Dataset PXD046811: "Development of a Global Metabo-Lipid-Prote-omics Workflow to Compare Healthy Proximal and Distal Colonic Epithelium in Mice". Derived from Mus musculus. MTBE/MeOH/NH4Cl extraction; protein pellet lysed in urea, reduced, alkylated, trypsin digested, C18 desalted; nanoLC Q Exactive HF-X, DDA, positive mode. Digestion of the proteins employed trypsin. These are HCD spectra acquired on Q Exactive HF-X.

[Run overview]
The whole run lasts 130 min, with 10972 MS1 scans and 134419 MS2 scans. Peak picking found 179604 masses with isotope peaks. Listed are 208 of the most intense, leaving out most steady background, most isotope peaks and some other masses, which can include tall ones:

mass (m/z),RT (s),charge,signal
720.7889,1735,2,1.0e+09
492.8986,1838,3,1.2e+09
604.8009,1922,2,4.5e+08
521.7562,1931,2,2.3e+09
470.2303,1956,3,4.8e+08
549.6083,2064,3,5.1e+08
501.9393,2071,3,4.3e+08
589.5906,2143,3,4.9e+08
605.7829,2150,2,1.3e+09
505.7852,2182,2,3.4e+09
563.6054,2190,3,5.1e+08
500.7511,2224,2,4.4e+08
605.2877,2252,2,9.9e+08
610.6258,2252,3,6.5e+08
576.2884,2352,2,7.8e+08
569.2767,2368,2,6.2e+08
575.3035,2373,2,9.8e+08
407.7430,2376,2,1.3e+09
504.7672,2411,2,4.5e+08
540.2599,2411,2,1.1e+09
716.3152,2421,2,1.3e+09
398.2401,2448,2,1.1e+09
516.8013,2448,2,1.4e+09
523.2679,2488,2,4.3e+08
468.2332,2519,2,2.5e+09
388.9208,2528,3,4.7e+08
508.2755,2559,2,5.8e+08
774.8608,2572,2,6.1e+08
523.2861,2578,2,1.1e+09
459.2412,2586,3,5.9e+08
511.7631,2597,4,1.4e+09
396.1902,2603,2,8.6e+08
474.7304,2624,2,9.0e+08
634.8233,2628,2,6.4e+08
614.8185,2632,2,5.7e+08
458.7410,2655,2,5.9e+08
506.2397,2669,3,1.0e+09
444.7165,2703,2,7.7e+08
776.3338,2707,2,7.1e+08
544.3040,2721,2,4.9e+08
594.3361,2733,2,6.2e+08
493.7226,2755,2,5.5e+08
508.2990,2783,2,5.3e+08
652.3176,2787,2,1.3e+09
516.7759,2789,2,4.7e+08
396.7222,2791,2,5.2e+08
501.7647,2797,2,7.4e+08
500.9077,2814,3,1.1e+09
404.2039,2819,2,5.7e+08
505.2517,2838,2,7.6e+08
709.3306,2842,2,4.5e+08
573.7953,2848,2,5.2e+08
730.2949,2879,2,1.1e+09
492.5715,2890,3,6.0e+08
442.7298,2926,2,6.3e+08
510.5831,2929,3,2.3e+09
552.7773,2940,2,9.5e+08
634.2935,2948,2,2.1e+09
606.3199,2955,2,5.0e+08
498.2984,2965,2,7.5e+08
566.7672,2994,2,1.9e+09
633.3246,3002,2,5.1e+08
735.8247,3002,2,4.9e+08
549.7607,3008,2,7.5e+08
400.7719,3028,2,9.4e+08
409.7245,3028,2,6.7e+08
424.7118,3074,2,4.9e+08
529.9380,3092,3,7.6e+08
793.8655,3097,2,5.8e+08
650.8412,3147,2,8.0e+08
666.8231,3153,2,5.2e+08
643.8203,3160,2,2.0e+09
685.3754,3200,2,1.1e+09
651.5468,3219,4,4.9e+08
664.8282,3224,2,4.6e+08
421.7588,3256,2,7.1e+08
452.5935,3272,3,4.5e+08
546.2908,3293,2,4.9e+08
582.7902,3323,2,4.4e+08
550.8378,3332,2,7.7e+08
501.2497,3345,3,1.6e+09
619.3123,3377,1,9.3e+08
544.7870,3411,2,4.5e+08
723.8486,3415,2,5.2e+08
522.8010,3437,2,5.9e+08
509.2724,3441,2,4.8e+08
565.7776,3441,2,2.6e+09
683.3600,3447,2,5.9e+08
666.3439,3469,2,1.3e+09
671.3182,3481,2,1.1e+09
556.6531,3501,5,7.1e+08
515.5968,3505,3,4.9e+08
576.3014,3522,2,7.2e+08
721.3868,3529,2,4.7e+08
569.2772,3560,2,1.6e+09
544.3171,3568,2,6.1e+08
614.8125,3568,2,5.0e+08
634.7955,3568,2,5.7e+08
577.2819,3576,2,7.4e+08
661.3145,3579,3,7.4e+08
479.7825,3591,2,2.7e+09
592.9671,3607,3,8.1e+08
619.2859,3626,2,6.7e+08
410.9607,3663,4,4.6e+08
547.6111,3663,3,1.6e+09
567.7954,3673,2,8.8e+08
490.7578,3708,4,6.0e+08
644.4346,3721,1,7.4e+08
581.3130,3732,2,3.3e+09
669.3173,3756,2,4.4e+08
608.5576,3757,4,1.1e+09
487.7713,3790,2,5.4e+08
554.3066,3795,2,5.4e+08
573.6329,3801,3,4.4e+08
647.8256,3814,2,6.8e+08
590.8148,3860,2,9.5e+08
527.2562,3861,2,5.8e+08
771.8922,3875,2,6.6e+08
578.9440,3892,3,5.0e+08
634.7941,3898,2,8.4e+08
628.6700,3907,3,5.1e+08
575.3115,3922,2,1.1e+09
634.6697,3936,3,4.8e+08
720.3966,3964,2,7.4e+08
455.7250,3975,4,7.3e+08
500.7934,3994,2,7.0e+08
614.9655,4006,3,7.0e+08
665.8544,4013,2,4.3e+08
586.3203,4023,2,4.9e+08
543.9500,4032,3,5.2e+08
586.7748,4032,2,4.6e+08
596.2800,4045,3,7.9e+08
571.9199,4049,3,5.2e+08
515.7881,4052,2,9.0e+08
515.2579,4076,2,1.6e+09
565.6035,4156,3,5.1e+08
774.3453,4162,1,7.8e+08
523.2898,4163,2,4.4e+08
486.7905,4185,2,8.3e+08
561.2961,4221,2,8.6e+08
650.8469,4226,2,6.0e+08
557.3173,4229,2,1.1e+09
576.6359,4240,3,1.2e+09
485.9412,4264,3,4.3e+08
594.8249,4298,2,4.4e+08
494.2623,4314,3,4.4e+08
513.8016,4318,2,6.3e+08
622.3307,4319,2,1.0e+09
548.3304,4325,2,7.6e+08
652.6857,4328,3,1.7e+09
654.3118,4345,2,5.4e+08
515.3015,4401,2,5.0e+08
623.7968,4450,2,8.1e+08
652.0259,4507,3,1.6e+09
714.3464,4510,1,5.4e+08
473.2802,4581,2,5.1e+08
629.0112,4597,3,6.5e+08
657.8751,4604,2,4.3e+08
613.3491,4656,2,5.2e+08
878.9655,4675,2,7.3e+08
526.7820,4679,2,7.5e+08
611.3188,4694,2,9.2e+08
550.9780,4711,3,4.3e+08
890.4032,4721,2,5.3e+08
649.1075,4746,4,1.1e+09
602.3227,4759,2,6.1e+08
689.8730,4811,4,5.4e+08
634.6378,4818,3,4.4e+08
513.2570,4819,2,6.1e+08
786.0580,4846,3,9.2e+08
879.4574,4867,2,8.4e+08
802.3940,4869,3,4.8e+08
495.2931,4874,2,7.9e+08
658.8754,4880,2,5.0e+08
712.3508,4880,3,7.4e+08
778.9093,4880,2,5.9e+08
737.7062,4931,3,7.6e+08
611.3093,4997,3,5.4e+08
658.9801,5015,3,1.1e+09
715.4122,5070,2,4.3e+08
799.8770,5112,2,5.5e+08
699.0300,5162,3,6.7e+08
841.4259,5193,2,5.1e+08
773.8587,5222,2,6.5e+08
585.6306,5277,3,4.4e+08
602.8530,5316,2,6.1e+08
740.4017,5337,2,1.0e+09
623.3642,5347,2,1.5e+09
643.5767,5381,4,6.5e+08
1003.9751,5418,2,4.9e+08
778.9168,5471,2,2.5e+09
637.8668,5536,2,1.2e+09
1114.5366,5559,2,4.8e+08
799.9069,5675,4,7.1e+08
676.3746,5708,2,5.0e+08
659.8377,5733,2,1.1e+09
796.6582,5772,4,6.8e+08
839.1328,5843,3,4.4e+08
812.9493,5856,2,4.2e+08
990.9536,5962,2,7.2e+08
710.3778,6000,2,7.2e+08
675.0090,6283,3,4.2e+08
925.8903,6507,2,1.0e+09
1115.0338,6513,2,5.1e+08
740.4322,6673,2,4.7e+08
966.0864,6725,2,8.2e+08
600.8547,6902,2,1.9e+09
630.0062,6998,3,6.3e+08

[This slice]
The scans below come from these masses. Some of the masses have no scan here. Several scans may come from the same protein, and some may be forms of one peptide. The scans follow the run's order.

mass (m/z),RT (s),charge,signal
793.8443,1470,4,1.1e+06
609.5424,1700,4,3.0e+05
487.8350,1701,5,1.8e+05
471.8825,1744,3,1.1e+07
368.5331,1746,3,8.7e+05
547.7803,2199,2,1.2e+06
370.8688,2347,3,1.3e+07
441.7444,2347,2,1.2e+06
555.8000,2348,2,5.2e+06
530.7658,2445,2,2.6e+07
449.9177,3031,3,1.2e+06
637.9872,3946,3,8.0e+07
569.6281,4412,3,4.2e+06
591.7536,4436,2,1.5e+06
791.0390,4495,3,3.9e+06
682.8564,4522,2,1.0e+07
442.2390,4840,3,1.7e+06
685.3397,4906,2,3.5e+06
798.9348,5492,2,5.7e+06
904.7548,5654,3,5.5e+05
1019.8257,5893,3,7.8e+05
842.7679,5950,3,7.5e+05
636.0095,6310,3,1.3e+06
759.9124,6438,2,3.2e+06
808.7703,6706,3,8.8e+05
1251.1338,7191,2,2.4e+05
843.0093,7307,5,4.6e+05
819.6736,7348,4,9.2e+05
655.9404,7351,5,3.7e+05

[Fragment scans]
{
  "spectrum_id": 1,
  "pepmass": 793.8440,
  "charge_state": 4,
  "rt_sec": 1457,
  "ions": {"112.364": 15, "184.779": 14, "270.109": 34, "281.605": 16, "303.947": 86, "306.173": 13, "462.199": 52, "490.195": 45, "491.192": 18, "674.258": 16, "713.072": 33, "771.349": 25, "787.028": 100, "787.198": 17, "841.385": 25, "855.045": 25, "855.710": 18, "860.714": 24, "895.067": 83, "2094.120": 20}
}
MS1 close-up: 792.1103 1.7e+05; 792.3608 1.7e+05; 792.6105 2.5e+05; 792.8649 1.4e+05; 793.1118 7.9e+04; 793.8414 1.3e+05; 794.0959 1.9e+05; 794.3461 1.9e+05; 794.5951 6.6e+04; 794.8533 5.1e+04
Best candidate: no peptide assigned

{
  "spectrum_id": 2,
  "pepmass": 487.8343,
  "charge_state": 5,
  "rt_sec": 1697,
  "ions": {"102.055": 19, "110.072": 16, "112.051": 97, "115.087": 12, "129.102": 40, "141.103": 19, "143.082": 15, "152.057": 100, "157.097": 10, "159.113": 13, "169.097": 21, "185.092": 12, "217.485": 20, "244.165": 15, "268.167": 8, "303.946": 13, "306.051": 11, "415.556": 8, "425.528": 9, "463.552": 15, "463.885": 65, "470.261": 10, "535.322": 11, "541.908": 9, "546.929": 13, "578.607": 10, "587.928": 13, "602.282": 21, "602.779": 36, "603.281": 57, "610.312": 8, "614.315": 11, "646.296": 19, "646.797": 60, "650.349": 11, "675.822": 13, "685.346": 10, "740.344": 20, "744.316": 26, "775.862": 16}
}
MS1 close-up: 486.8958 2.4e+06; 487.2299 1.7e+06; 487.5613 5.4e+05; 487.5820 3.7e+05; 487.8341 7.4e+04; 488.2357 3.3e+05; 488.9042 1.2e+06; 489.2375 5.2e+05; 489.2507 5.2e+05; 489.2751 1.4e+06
Best candidate: KKNQEAGHEAAGEEAAEASGPPEK
Estimated confidence: 90%
Peaks accounted for: 470.261 y(4), 614.315 y(6), 685.346 y(7), 603.281 y(19)³⁺, 646.296 y(20)³⁺, 129.102 b(2)²⁺, 675.822 b(13)²⁺, 740.344 b(14)²⁺, 775.862 b(15)²⁺, 602.779 b(12)-NH3²⁺, 102.055 imm. E, 110.072 imm. H

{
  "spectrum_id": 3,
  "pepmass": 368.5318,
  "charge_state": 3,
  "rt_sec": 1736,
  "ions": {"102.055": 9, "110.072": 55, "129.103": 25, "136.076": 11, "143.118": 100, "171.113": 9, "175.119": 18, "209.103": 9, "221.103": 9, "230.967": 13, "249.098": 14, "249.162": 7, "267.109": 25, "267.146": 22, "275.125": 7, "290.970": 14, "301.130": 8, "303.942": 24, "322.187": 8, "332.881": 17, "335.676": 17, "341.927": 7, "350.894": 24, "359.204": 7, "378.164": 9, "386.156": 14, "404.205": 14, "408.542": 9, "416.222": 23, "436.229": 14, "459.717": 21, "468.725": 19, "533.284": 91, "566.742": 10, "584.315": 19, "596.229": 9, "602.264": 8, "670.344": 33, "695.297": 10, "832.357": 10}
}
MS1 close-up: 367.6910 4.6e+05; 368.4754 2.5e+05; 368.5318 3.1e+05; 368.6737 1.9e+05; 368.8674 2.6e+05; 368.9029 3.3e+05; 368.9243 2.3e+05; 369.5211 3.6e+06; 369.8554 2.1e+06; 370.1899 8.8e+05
Best candidate: LYKDPAGPSR
Estimated confidence: 90%
Peaks accounted for: 175.119 y(1), 359.204 y(3), 416.222 y(4), 584.315 y(6), 670.344 b(6)-H2O, 335.676 b(6)-H2O²⁺, 249.162 a(2), 136.076 imm. Y

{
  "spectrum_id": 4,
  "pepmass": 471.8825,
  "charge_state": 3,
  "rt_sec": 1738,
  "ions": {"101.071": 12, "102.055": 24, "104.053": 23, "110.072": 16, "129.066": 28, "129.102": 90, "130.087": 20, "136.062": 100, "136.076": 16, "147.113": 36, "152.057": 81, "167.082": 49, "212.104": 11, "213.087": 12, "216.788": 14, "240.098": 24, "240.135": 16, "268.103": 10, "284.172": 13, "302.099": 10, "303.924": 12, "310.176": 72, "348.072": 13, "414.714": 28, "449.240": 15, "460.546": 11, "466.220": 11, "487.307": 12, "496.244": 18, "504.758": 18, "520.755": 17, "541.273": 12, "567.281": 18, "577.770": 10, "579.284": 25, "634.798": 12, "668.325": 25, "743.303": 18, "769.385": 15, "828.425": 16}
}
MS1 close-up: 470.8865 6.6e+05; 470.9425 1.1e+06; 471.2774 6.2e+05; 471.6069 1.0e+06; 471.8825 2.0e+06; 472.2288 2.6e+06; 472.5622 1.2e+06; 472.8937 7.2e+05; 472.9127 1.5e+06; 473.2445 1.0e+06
Best candidate: QMNDEKTAADYK
Estimated confidence: 99%
Peaks accounted for: 147.113 y(1), 310.176 y(2), 496.244 y(4), 567.281 y(5), 668.325 y(6), 577.770 y(10)²⁺, 129.102 y(1)-H2O, 130.087 y(1)-NH3, 101.071 a(1), 102.055 imm. E, 104.053 imm. M, 136.076 imm. Y

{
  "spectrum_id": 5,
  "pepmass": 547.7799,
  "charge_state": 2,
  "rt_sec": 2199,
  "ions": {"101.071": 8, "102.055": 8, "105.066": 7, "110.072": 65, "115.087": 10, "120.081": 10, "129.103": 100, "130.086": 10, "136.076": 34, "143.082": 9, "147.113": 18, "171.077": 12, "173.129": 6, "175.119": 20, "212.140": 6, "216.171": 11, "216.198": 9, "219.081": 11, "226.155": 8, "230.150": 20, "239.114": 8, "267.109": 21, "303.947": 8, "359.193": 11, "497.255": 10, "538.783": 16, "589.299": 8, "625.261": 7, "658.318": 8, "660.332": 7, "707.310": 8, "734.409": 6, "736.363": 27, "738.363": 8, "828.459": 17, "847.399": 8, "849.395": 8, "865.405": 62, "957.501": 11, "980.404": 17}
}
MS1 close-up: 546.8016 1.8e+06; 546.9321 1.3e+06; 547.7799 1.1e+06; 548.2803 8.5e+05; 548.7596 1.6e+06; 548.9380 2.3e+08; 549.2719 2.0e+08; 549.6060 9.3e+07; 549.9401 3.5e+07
Best candidate: TKEFEDAVR
Estimated confidence: 99%
Peaks accounted for: 175.119 y(1), 589.299 y(5), 736.363 y(6), 865.405 y(7), 497.255 y(8)²⁺, 230.150 b(2), 359.193 b(3), 847.399 y(7)-H2O, 212.140 b(2)-H2O, 102.055 imm. E, 120.081 imm. F

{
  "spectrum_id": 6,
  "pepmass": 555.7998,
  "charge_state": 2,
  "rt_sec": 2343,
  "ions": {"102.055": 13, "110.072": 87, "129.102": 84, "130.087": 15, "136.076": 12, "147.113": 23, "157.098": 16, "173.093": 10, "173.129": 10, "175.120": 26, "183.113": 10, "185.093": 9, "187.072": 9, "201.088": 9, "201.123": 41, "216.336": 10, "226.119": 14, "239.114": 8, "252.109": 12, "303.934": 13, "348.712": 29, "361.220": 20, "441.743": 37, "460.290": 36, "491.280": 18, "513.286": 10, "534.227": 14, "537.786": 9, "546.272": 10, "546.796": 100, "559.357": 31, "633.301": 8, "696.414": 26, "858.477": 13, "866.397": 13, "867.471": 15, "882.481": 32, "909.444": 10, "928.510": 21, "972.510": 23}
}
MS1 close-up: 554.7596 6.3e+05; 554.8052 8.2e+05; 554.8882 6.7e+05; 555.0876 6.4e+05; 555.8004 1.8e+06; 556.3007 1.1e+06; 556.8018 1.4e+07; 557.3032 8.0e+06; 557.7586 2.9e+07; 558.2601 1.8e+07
Best candidate: EVGEHVVSVR
Estimated confidence: 99%
Peaks accounted for: 175.120 y(1), 361.220 y(3), 460.290 y(4), 559.357 y(5), 696.414 y(6), 348.712 y(6)²⁺, 882.481 y(8), 441.743 y(8)²⁺, 491.280 y(9)²⁺, 534.227 b(5)-H2O, 633.301 b(6)-H2O, 102.055 a(1), 201.123 a(2), 546.796 p-H2O²⁺, 129.102 int VG-CO, 157.098 int VG, 187.072 int GE, 110.072 imm. H

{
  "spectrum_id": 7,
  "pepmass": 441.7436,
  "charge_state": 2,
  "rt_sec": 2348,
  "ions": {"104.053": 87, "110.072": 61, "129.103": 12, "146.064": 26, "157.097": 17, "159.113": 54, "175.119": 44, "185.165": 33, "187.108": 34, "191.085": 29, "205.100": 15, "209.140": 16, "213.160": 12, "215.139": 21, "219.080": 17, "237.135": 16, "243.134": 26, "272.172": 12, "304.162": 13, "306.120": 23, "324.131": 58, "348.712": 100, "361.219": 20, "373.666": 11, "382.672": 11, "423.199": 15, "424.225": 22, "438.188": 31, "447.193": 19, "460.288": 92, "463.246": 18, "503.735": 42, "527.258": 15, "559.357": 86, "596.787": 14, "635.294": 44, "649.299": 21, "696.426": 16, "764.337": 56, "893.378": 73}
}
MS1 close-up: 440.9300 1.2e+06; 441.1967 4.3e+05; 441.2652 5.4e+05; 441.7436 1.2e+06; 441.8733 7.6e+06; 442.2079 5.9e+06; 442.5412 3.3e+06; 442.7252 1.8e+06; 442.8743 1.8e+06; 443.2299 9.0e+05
Against scan 6, the neutral mass is about 228.11 Da lighter. The two peak together, so the shorter may have broken off the longer in the ion source. Shared peaks include that scan's y(1), y(3), y(4), y(5) and y(6)²⁺.
Best candidate: GEHVVSVR
Estimated confidence: 99%
Peaks accounted for: 175.119 y(1), 361.219 y(3), 460.288 y(4), 559.357 y(5), 348.712 y(6)²⁺, 324.131 b(3), 423.199 b(4), 306.120 b(3)-H2O, 110.072 imm. H

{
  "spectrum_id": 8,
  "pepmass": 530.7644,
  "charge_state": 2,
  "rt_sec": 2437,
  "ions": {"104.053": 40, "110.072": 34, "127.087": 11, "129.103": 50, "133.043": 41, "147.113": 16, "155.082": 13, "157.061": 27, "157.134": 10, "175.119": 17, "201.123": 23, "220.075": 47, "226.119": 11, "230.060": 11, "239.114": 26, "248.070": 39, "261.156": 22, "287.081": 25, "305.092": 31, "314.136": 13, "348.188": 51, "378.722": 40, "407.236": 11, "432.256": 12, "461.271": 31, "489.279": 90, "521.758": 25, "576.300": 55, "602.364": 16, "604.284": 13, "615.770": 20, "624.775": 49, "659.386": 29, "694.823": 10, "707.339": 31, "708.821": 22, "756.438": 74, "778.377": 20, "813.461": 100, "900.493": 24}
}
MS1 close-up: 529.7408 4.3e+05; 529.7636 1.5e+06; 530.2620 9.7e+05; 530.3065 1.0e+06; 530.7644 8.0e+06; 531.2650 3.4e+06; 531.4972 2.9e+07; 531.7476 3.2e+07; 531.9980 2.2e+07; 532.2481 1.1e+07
Best candidate: C[Carbamidomethyl]SGPGLGTGVR
Estimated confidence: 99%
Peaks accounted for: 175.119 y(1), 432.256 y(4), 489.279 y(5), 602.364 y(6), 659.386 y(7), 756.438 y(8), 378.722 y(8)²⁺, 813.461 y(9), 407.236 y(9)²⁺, 900.493 y(10), 248.070 b(2), 305.092 b(3), 230.060 b(2)-H2O, 287.081 b(3)-H2O, 133.043 a(1), 220.075 a(2), 521.758 p-H2O²⁺, 127.087 int GP-CO, 155.082 int GP

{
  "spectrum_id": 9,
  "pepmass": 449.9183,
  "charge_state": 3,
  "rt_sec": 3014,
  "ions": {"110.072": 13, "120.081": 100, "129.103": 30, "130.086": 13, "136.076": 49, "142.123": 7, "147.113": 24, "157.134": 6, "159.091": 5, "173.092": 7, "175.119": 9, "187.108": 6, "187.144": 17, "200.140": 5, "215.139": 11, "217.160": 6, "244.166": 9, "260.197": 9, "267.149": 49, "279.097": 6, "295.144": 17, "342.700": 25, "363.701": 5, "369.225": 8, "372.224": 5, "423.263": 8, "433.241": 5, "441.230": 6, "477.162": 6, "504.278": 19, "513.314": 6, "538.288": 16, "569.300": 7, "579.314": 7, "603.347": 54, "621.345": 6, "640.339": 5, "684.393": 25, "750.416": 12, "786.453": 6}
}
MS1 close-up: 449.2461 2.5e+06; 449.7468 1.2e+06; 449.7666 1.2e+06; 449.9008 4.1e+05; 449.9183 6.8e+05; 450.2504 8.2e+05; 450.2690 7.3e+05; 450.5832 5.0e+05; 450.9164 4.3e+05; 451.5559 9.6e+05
Best candidate: DVLRHPAWPQK isolated at M+1
Estimated confidence: 55%
Peaks accounted for: 147.113 y(1), 372.224 y(3), 363.701 y(6)²⁺, 621.345 b(5), 129.103 y(1)-H2O, 130.086 y(1)-NH3, 603.347 b(5)-H2O, 187.108 a(2), 110.072 imm. H, 159.091 imm. W

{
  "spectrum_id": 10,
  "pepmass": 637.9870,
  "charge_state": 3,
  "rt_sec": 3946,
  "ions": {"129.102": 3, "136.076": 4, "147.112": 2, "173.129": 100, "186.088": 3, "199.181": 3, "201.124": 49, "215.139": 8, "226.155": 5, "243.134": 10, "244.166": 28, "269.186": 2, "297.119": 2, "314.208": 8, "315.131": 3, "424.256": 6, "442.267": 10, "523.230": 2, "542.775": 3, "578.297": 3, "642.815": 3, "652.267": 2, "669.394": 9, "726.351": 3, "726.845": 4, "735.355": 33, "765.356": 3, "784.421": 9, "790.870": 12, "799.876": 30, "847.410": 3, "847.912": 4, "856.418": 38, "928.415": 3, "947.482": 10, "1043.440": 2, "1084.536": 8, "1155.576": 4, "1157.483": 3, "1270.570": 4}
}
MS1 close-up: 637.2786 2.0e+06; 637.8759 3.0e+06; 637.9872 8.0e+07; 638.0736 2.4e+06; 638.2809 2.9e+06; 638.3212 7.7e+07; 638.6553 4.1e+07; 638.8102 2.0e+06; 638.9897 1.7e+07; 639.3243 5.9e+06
Best candidate: no confident match

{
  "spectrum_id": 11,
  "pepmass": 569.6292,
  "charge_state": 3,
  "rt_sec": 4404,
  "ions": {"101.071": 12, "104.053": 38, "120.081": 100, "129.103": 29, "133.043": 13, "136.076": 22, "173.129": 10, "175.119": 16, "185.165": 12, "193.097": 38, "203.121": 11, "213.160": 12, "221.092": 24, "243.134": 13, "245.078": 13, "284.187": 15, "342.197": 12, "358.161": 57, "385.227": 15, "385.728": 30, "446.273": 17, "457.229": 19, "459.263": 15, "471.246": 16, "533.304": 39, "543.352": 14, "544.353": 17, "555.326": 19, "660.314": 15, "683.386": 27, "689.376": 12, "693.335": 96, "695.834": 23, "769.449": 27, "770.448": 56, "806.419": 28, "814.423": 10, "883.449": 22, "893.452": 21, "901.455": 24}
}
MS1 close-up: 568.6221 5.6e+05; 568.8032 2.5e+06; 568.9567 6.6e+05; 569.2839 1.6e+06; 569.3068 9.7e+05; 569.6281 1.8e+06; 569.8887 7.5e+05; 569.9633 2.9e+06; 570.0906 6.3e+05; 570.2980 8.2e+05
Best candidate: ADRLVQMSIC[Carbamidomethyl]SSLAR
Estimated confidence: 99%
Peaks accounted for: 175.119 y(1), 446.273 y(4), 533.304 y(5), 693.335 y(6), 806.419 y(7), 893.452 y(8), 555.326 b(5), 683.386 b(6), 342.197 b(6)²⁺, 814.423 b(7), 901.455 b(8), 883.449 b(8)-H2O, 101.071 imm. Q, 104.053 imm. M, 133.043 imm. C(cam)

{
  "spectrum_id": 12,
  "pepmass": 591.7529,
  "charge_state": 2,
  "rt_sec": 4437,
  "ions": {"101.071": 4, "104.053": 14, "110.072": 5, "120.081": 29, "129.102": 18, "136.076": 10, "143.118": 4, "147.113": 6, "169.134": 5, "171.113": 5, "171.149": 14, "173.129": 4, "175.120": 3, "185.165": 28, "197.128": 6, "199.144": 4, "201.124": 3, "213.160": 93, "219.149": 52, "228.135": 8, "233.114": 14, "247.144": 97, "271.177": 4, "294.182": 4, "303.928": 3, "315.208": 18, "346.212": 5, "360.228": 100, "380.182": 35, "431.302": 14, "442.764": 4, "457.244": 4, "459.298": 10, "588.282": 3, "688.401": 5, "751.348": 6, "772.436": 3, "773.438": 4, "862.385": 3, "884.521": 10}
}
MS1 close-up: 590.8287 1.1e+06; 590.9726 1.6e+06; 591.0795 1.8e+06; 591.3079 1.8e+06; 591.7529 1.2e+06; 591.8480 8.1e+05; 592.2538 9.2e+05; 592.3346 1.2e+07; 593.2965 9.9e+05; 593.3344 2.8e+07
Best candidate: GDMQYMYFK
Estimated confidence: 90%
Peaks accounted for: 147.113 y(1), 294.182 y(2), 457.244 y(3), 588.282 y(4), 751.348 y(5), 129.102 y(1)-H2O, 862.385 y(6)-NH3, 101.071 imm. Q, 104.053 imm. M, 120.081 imm. F, 136.076 imm. Y

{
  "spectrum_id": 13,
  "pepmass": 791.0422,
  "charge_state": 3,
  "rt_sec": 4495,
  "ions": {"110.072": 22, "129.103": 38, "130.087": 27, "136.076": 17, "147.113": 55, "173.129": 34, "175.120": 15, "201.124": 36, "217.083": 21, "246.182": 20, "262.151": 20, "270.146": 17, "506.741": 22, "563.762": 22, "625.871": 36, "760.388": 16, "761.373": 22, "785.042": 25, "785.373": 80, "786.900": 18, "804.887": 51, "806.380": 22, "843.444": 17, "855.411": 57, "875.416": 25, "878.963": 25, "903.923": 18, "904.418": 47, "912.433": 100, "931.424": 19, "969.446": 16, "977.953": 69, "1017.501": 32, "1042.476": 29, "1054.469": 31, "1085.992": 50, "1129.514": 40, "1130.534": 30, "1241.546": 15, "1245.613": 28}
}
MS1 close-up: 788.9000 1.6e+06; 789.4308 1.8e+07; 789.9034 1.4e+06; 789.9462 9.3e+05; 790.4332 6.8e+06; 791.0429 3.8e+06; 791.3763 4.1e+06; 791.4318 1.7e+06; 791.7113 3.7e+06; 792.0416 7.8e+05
Best candidate: GEAVRDFEIIDNHDYSYTVK
Estimated confidence: 99%
Peaks accounted for: 147.113 y(1), 246.182 y(2), 760.388 y(6), 875.416 y(7), 506.741 y(8)²⁺, 563.762 y(9)²⁺, 1241.546 y(10), 904.418 b(8), 1017.501 b(9), 1245.613 b(11), 806.380 b(14)²⁺, 931.424 b(16)²⁺, 129.103 y(1)-H2O, 130.087 y(1)-NH3, 1054.469 b(18)-H2O²⁺, 785.042 p-H2O³⁺, 785.373 p-NH3³⁺, 173.129 int TV-CO, 201.124 int TV, 110.072 imm. H, 136.076 imm. Y

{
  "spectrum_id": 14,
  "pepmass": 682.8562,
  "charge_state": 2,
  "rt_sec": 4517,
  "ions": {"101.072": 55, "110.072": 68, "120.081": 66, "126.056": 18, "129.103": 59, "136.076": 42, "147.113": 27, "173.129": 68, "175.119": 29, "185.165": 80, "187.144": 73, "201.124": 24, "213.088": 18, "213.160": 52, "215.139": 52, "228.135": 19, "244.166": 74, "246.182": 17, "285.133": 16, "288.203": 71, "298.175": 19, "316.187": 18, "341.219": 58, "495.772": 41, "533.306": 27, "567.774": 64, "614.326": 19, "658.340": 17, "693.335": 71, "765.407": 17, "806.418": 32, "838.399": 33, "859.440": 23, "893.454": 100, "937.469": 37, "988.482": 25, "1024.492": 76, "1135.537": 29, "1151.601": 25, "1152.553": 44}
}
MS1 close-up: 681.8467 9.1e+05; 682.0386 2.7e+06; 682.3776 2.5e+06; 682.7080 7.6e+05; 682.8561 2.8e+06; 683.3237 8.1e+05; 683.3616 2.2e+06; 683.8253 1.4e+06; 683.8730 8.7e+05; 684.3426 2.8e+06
Against scan 11, the neutral mass is about 342.17 Da lighter. Recurring here: scan 11's y(1), y(5), y(6), y(7) and y(8). Shifted by that mass: that scan's b(5) to 213.160 (b(2) here), b(6) to 341.219 (b(3) here).
Best candidate: LVQMSIC[Carbamidomethyl]SSLAR
Estimated confidence: 99%
Peaks accounted for: 175.119 y(1), 533.306 y(5), 693.335 y(6), 806.418 y(7), 893.454 y(8), 1024.492 y(9), 1152.553 y(10), 213.160 b(2), 341.219 b(3), 567.774 y(10)-H2O²⁺, 185.165 a(2), 101.072 imm. Q
Probably co-isolated: TLTIVDTGIGM[Oxidation]TK, 2+, precursor 683.37. Ions: 147.113 y(1), 215.139 b(2), 316.187 b(3), 838.399 y(8), 937.469 y(9), 1151.601 y(11)

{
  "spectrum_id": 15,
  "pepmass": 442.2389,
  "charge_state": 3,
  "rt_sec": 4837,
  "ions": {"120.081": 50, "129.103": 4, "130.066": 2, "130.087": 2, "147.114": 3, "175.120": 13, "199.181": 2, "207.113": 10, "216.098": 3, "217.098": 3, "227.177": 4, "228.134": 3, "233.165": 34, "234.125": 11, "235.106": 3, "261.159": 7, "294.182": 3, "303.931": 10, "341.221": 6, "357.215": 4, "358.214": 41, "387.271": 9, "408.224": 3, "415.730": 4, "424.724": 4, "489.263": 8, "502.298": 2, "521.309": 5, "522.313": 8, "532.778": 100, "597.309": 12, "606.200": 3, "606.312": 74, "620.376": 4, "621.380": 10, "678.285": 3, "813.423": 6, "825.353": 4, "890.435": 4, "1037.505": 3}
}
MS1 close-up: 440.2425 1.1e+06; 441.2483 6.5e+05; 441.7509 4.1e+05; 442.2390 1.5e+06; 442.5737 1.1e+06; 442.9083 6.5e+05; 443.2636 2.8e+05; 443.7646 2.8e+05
Best candidate: IFSFDGRDVLR
Estimated confidence: 99%
Peaks accounted for: 175.120 y(1), 387.271 y(3), 502.298 y(4), 358.214 y(6)²⁺, 415.730 y(7)²⁺, 489.263 y(8)²⁺, 532.778 y(9)²⁺, 606.312 y(10)²⁺, 261.159 b(2), 1037.505 b(9), 813.423 y(7)-NH3, 597.309 y(10)-H2O²⁺, 233.165 a(2), 207.113 int FS-CO, 217.098 int FS-H2O, 235.106 int FS, 120.081 imm. F

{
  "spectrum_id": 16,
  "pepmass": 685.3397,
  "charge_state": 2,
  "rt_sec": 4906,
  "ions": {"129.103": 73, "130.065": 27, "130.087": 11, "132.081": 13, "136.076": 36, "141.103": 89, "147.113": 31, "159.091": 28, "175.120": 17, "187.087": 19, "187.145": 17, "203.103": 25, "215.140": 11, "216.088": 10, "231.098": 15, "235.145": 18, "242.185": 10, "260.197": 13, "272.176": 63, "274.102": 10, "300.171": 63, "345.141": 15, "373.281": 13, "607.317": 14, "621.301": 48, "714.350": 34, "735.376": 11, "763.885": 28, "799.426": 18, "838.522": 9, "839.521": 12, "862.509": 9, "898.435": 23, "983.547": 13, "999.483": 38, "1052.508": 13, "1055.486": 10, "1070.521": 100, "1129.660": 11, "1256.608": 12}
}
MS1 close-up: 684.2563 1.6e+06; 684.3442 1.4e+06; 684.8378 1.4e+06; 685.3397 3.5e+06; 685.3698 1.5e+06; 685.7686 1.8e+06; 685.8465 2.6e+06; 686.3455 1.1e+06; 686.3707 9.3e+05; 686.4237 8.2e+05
Best candidate: IWATYQTMLDK
Estimated confidence: 85%
Peaks accounted for: 147.113 y(1), 607.317 y(5), 735.376 y(6), 898.435 y(7), 999.483 y(8), 1070.521 y(9), 1256.608 y(10), 300.171 b(2), 129.103 y(1)-H2O, 130.087 y(1)-NH3, 1052.508 y(9)-H2O, 272.176 a(2), 136.076 imm. Y, 159.091 imm. W

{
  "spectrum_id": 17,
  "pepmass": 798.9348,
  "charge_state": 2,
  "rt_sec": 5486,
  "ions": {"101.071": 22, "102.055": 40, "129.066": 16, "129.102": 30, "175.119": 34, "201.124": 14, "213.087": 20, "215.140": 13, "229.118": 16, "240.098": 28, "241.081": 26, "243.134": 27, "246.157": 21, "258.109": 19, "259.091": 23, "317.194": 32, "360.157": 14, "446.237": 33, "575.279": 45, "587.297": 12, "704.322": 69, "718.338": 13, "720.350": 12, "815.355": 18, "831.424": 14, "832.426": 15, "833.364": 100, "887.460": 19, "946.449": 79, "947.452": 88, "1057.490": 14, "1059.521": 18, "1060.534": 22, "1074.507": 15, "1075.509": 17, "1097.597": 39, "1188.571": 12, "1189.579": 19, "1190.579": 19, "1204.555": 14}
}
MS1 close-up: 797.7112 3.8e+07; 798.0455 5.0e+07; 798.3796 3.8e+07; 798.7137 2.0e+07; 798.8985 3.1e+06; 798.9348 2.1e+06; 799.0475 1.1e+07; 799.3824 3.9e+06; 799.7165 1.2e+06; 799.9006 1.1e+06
Best candidate: ELGSLPLPLSASEQR
Estimated confidence: 90%
Peaks accounted for: 175.119 y(1), 887.460 y(8), 1097.597 y(10), 243.134 b(2), 102.055 a(1), 215.140 a(2), 101.071 imm. Q
Probably co-isolated: KMAQQMLDLEEQLEEEEAAR, 3+, precursor 797.71. Ions: 246.157 y(2), 317.194 y(3), 446.237 y(4), 575.279 y(5), 587.297 b(5), 704.322 y(6), 718.338 b(6), 831.424 b(7), 833.364 y(7), 946.449 b(8), 1074.507 y(9), 1188.571 b(10)

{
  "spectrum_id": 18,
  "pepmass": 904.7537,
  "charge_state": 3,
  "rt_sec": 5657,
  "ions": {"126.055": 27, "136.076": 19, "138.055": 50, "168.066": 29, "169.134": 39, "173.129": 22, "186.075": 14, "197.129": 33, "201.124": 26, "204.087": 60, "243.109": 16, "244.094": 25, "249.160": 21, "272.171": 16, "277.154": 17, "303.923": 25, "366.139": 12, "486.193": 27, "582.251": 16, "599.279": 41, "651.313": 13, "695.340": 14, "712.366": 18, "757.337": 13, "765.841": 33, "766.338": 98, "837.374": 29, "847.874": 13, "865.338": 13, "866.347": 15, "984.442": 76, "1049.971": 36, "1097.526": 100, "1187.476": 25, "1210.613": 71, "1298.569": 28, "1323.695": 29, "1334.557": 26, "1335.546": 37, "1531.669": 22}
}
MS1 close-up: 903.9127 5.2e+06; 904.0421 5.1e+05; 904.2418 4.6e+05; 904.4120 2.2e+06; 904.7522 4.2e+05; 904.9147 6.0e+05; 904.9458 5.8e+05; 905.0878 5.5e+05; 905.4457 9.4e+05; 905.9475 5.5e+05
Best candidate: SLLDGQPC[Carbamidomethyl]STELLPTVHC[Carbamidomethyl]YC[Carbamidomethyl]FSK
Estimated confidence: 60%
Peaks accounted for: 1298.569 y(10), 1049.971 y(17)²⁺, 201.124 b(2), 173.129 a(2), 136.076 imm. Y
Probably co-isolated: NENQLIIFADDTYPR, 2+, precursor 904.94. Ions: 244.094 b(2), 272.171 y(2), 486.193 b(4), 599.279 b(5), 651.313 y(5), 712.366 b(6), 766.338 y(6), 837.374 y(7), 984.442 y(8), 1097.526 y(9), 1210.613 y(10), 1323.695 y(11)

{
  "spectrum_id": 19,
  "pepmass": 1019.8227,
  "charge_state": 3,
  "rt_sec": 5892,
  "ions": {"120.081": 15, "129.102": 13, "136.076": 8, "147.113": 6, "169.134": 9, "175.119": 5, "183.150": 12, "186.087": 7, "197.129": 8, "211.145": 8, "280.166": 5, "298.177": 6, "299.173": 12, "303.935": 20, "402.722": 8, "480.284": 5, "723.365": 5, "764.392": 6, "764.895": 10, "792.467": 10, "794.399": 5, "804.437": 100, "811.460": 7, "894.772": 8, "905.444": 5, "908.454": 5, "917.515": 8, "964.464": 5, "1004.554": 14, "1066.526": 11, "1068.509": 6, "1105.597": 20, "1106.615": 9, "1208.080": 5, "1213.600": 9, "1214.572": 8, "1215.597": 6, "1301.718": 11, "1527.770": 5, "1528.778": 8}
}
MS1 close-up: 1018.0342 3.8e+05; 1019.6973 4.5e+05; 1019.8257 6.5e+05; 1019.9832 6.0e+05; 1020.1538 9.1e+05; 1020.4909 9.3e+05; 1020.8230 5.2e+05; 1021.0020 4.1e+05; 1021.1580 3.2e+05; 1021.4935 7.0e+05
Best candidate: NALYKWEFEDSEEDPVTSIPYQLQR
Estimated confidence: 90%
Peaks accounted for: 175.119 y(1), 804.437 y(6), 402.722 y(6)²⁺, 917.515 y(7), 1004.554 y(8), 1105.597 y(9), 1301.718 y(11), 186.087 b(2), 299.173 b(3), 905.444 b(7), 1527.770 y(13)-H2O, 1528.778 y(13)-NH3, 764.392 y(13)-H2O²⁺, 764.895 y(13)-NH3²⁺, 169.134 int PV-CO, 183.150 int IP-CO, 197.129 int PV, 211.145 int IP, 280.166 int PVT-H2O, 298.177 int PVT, 120.081 imm. F, 136.076 imm. Y

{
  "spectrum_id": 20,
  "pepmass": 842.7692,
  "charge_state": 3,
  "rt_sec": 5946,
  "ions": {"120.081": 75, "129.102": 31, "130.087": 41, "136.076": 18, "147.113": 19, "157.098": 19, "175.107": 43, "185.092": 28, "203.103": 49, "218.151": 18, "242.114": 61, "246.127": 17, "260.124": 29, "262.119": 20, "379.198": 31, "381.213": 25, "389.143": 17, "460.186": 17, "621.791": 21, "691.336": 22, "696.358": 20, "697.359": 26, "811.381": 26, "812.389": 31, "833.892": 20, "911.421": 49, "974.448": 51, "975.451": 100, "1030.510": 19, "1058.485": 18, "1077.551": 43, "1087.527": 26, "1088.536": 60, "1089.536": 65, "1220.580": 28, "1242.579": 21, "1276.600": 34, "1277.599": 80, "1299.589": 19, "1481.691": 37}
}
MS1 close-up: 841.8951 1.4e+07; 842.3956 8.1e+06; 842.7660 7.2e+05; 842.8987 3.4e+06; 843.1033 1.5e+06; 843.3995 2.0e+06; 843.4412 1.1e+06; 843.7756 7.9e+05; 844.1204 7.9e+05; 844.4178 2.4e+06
Best candidate: EVLKLPTAVFEGPSFGYTEQSAR
Estimated confidence: 60%
Peaks accounted for: 691.336 y(6), 911.421 y(8), 1058.485 y(9), 1242.579 y(11), 621.791 y(11)²⁺, 1299.589 y(12), 1088.536 b(20)-H2O²⁺, 242.114 int GPS, 120.081 imm. F, 136.076 imm. Y
Probably co-isolated: TTGFGMIYDSLDYAK, 2+, precursor 841.39. Ions: 147.113 y(1), 203.103 b(2), 218.151 y(2), 260.124 b(3), 381.213 y(3), 696.358 y(6), 811.381 y(7), 974.448 y(8), 1087.527 y(9)

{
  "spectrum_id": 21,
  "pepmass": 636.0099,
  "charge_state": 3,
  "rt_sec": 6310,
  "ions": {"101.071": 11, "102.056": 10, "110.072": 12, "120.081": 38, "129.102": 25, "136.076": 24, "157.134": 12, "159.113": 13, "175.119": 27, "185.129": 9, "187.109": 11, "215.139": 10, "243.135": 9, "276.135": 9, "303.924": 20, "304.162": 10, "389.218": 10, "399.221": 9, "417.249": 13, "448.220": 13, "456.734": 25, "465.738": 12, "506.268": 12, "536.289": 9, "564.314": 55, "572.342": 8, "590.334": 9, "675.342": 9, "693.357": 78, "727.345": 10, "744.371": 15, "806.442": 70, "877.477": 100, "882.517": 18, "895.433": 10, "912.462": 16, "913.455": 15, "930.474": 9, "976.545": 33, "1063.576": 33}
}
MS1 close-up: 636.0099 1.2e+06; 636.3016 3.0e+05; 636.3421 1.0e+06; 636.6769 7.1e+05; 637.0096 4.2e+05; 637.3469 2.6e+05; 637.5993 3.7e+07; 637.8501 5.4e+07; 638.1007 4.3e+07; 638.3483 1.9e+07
Best candidate: QMKLENVSVALEFLER
Estimated confidence: 99%
Peaks accounted for: 175.119 y(1), 304.162 y(2), 417.249 y(3), 564.314 y(4), 693.357 y(5), 806.442 y(6), 877.477 y(7), 976.545 y(8), 1063.576 y(9), 744.371 b(6), 930.474 b(8), 465.738 b(8)²⁺, 675.342 y(5)-H2O, 727.345 b(6)-NH3, 912.462 b(8)-H2O, 456.734 b(8)-H2O²⁺, 506.268 b(9)-H2O²⁺, 101.071 a(1), 157.134 int AL-CO, 159.113 int VS-CO, 185.129 int AL, 187.109 int VS, 215.139 int LE-CO, 243.135 int LE, 102.056 imm. E, 120.081 imm. F

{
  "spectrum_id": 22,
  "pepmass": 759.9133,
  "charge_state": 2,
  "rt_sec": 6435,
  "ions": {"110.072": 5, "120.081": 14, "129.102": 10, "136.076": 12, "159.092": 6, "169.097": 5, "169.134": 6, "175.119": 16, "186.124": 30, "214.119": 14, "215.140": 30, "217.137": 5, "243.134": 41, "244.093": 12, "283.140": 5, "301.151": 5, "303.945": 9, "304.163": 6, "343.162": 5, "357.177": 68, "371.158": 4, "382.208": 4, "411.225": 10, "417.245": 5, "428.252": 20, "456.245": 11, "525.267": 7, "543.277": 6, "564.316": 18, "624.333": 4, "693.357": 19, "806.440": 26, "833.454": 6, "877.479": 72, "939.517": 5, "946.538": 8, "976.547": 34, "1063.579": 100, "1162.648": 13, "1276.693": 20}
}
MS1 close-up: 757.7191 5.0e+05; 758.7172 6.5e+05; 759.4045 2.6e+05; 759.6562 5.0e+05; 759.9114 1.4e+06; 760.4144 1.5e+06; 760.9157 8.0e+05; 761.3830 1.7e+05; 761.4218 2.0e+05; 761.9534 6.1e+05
Against scan 21, this peptide measures about 387.20 Da lighter. Shared peaks include that scan's y(2), y(3), y(4), y(5), y(6), y(7), y(8) and y(9). Moved by the same mass: that scan's b(6) to 357.177 (b(3) here), b(8) to 543.277 (b(5) here).
Best candidate: LENVSVALEFLER
Estimated confidence: 99%
Peaks accounted for: 175.119 y(1), 304.163 y(2), 417.245 y(3), 564.316 y(4), 693.357 y(5), 806.440 y(6), 877.479 y(7), 976.547 y(8), 1063.579 y(9), 1162.648 y(10), 1276.693 y(11), 243.134 b(2), 357.177 b(3), 456.245 b(4), 543.277 b(5), 525.267 b(5)-H2O, 624.333 b(6)-H2O, 215.140 a(2), 428.252 a(4), 186.124 int NV-CO, 214.119 int NV, 244.093 int EN, 283.140 int NVS-H2O, 301.151 int NVS, 343.162 int ENV, 120.081 imm. F

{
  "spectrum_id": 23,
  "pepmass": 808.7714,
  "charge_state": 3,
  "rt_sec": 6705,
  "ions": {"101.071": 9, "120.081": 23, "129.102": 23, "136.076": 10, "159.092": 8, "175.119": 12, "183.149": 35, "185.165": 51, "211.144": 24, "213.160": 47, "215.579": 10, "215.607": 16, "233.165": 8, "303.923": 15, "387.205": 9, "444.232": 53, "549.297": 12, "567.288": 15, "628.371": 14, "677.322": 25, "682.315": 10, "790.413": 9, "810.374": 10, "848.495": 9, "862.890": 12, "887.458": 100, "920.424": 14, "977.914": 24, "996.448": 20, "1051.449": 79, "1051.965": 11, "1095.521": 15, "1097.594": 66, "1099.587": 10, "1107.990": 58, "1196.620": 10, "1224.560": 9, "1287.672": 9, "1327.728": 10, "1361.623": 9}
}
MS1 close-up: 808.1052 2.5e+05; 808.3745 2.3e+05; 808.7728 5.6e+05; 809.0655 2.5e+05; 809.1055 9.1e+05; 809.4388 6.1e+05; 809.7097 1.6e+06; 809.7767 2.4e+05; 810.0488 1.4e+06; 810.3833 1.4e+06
Relative to scan 17, this peptide measures about 827.44 Da heavier. The peaks in common include scan 17's y(1), y(8) and y(10).
Best candidate: ETNELLKELGSLPLPLSASEQR
Estimated confidence: 60%
Peaks accounted for: 175.119 y(1), 677.322 y(6), 790.413 y(7), 887.458 y(8), 444.232 y(8)²⁺, 1097.594 y(10), 549.297 y(10)²⁺, 1196.620 b(11)-H2O, 101.071 imm. Q

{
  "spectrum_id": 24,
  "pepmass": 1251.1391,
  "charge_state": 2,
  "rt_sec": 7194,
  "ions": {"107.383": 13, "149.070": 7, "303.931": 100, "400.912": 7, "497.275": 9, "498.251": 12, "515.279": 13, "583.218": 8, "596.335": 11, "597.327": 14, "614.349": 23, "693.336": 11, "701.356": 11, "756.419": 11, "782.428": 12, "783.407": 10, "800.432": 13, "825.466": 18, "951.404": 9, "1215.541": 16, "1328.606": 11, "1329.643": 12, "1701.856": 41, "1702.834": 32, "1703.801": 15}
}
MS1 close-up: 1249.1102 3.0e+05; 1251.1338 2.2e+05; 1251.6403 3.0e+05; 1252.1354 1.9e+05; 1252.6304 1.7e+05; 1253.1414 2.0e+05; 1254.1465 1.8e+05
Best candidate: VSTLNVWPLYIC[Carbamidomethyl]DDGAVIFYR
Estimated confidence: 90%
Peaks accounted for: 825.466 y(7), 1215.541 y(10), 1328.606 y(11), 1701.856 y(14), 515.279 b(5), 614.349 b(6), 800.432 b(7), 497.275 b(5)-H2O, 498.251 b(5)-NH3, 596.335 b(6)-H2O, 597.327 b(6)-NH3, 782.428 b(7)-H2O, 783.407 b(7)-NH3

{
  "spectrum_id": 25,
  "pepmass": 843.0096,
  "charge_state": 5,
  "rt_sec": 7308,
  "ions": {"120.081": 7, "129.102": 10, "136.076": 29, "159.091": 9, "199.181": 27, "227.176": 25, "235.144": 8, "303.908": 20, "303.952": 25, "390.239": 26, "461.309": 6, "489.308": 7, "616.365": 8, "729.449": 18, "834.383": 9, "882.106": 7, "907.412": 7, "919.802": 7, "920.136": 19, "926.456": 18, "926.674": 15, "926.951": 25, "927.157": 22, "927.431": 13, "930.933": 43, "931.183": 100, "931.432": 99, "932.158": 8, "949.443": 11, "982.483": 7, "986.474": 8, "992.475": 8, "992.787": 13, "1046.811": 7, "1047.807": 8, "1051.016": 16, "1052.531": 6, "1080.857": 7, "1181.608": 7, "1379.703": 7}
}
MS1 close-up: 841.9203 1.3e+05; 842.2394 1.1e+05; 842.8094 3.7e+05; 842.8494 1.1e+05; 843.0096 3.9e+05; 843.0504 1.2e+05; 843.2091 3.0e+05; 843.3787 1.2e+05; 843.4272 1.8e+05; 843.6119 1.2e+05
Best candidate: LLYVPPTWTYEC[Carbamidomethyl]DEDLIHFLYDHLGKEDENLGSVK isolated at M+2
Estimated confidence: 60%
Peaks accounted for: 982.483 y(17)²⁺, 1051.016 y(18)²⁺, 949.443 y(24)³⁺, 992.475 y(25)³⁺, 1046.811 y(26)³⁺, 227.176 b(2), 390.239 b(3), 489.308 b(4), 129.102 y(1)-H2O, 199.181 a(2), 461.309 a(4), 120.081 imm. F, 136.076 imm. Y, 159.091 imm. W

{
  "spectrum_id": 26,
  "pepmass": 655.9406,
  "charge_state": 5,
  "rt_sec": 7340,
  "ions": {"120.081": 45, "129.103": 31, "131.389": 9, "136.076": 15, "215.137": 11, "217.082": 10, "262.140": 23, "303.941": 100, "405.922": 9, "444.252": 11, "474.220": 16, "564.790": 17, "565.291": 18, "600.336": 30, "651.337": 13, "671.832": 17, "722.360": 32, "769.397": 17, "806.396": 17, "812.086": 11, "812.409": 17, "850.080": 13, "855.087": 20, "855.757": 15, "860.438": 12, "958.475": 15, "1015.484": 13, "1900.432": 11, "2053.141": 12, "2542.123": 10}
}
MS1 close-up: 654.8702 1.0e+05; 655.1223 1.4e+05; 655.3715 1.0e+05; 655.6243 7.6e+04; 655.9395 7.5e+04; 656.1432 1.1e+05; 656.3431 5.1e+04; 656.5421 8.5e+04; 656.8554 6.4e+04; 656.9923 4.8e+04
Best candidate: TKEQILEEFSKVTEGLTDVILYHQPDDK
Estimated confidence: 90%
Peaks accounted for: 262.140 y(2), 474.220 y(4), 1015.484 y(8), 564.790 y(9)²⁺, 671.832 y(11)²⁺, 722.360 y(12)²⁺, 812.086 y(21)³⁺, 855.087 y(22)³⁺, 600.336 b(5), 860.438 b(15)²⁺, 129.103 y(1)-H2O, 215.137 int LT, 217.082 int TD, 120.081 imm. F, 136.076 imm. Y, 565.291 y(9)²⁺ 13C

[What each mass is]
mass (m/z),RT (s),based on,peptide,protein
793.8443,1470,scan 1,unassigned,-
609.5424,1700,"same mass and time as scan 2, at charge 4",KKNQEAGHEAAGEEAAEASGPPEK,Lyar
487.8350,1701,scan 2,KKNQEAGHEAAGEEAAEASGPPEK,Lyar
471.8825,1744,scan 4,QMNDEKTAADYK,Nedd8
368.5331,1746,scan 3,LYKDPAGPSR,Hectd3
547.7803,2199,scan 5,TKEFEDAVR,Edem3
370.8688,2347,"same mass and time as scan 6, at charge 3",EVGEHVVSVR,Flnc
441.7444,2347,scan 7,GEHVVSVR,Flnc
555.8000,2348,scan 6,EVGEHVVSVR,Flnc
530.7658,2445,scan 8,C[Carbamidomethyl]SGPGLGTGVR,Flnc
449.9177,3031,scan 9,DVLRHPAWPQK isolated at M+1 (uncertain),"Col18a1, if the peptide is right"
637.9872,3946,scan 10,unassigned,-
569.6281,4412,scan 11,ADRLVQMSIC[Carbamidomethyl]SSLAR,Bpnt1
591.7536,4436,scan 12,GDMQYMYFK,Usp47
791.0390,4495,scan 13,GEAVRDFEIIDNHDYSYTVK,Flnc
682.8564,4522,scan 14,LVQMSIC[Carbamidomethyl]SSLAR,Bpnt1
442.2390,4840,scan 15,IFSFDGRDVLR,Col18a1
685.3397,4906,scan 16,IWATYQTMLDK,Col18a1
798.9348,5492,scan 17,ELGSLPLPLSASEQR,Stx12
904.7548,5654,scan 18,SLLDGQPC[Carbamidomethyl]STELLPTVHC[Carbamidomethyl]YC[Carbamidomethyl]FSK (uncertain),"Trmt5, if the peptide is right"
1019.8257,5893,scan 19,NALYKWEFEDSEEDPVTSIPYQLQR,Usp47
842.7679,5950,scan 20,EVLKLPTAVFEGPSFGYTEQSAR (uncertain),"Dtna, if the peptide is right"
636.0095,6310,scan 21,QMKLENVSVALEFLER,Flnc
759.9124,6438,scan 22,LENVSVALEFLER,Flnc
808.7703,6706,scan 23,ETNELLKELGSLPLPLSASEQR (uncertain),"Stx12, if the peptide is right"
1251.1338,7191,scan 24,VSTLNVWPLYIC[Carbamidomethyl]DDGAVIFYR,Usp47
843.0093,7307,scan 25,LLYVPPTWTYEC[Carbamidomethyl]DEDLIHFLYDHLGKEDENLGSVK isolated at M+2 (uncertain),"Hectd3, if the peptide is right"
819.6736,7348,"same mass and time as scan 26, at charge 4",TKEQILEEFSKVTEGLTDVILYHQPDDK,Syncrip
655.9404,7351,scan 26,TKEQILEEFSKVTEGLTDVILYHQPDDK,Syncrip

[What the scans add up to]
- Scans 6, 7, 8, 13, 21 and 22: 6 peptides of Filamin-C (Flnc, Q8VHX6). These scans cover residues 95-110, 913-932, 1449-1459 and 2010-2019 of its 2726 residues.
- Scans 11 and 14: 2 peptides of 3'(2'),5'-bisphosphate nucleotidase 1 (Bpnt1, Q9Z0S1). These scans cover residues 50-64 of its 308 residues.
- Scans 12, 19 and 24: 3 peptides of Ubiquitin carboxyl-terminal hydrolase 47 (Usp47, Q8BY87). These scans cover residues 214-238, 1028-1036 and 1299-1319 of its 1376 residues.
- Scans 15 and 16: 2 peptides of Collagen alpha-1(XVIII) chain (Col18a1, P39061). These scans cover residues 1465-1475 and 1690-1700 of its 1774 residues. Scan 9 may belong here too.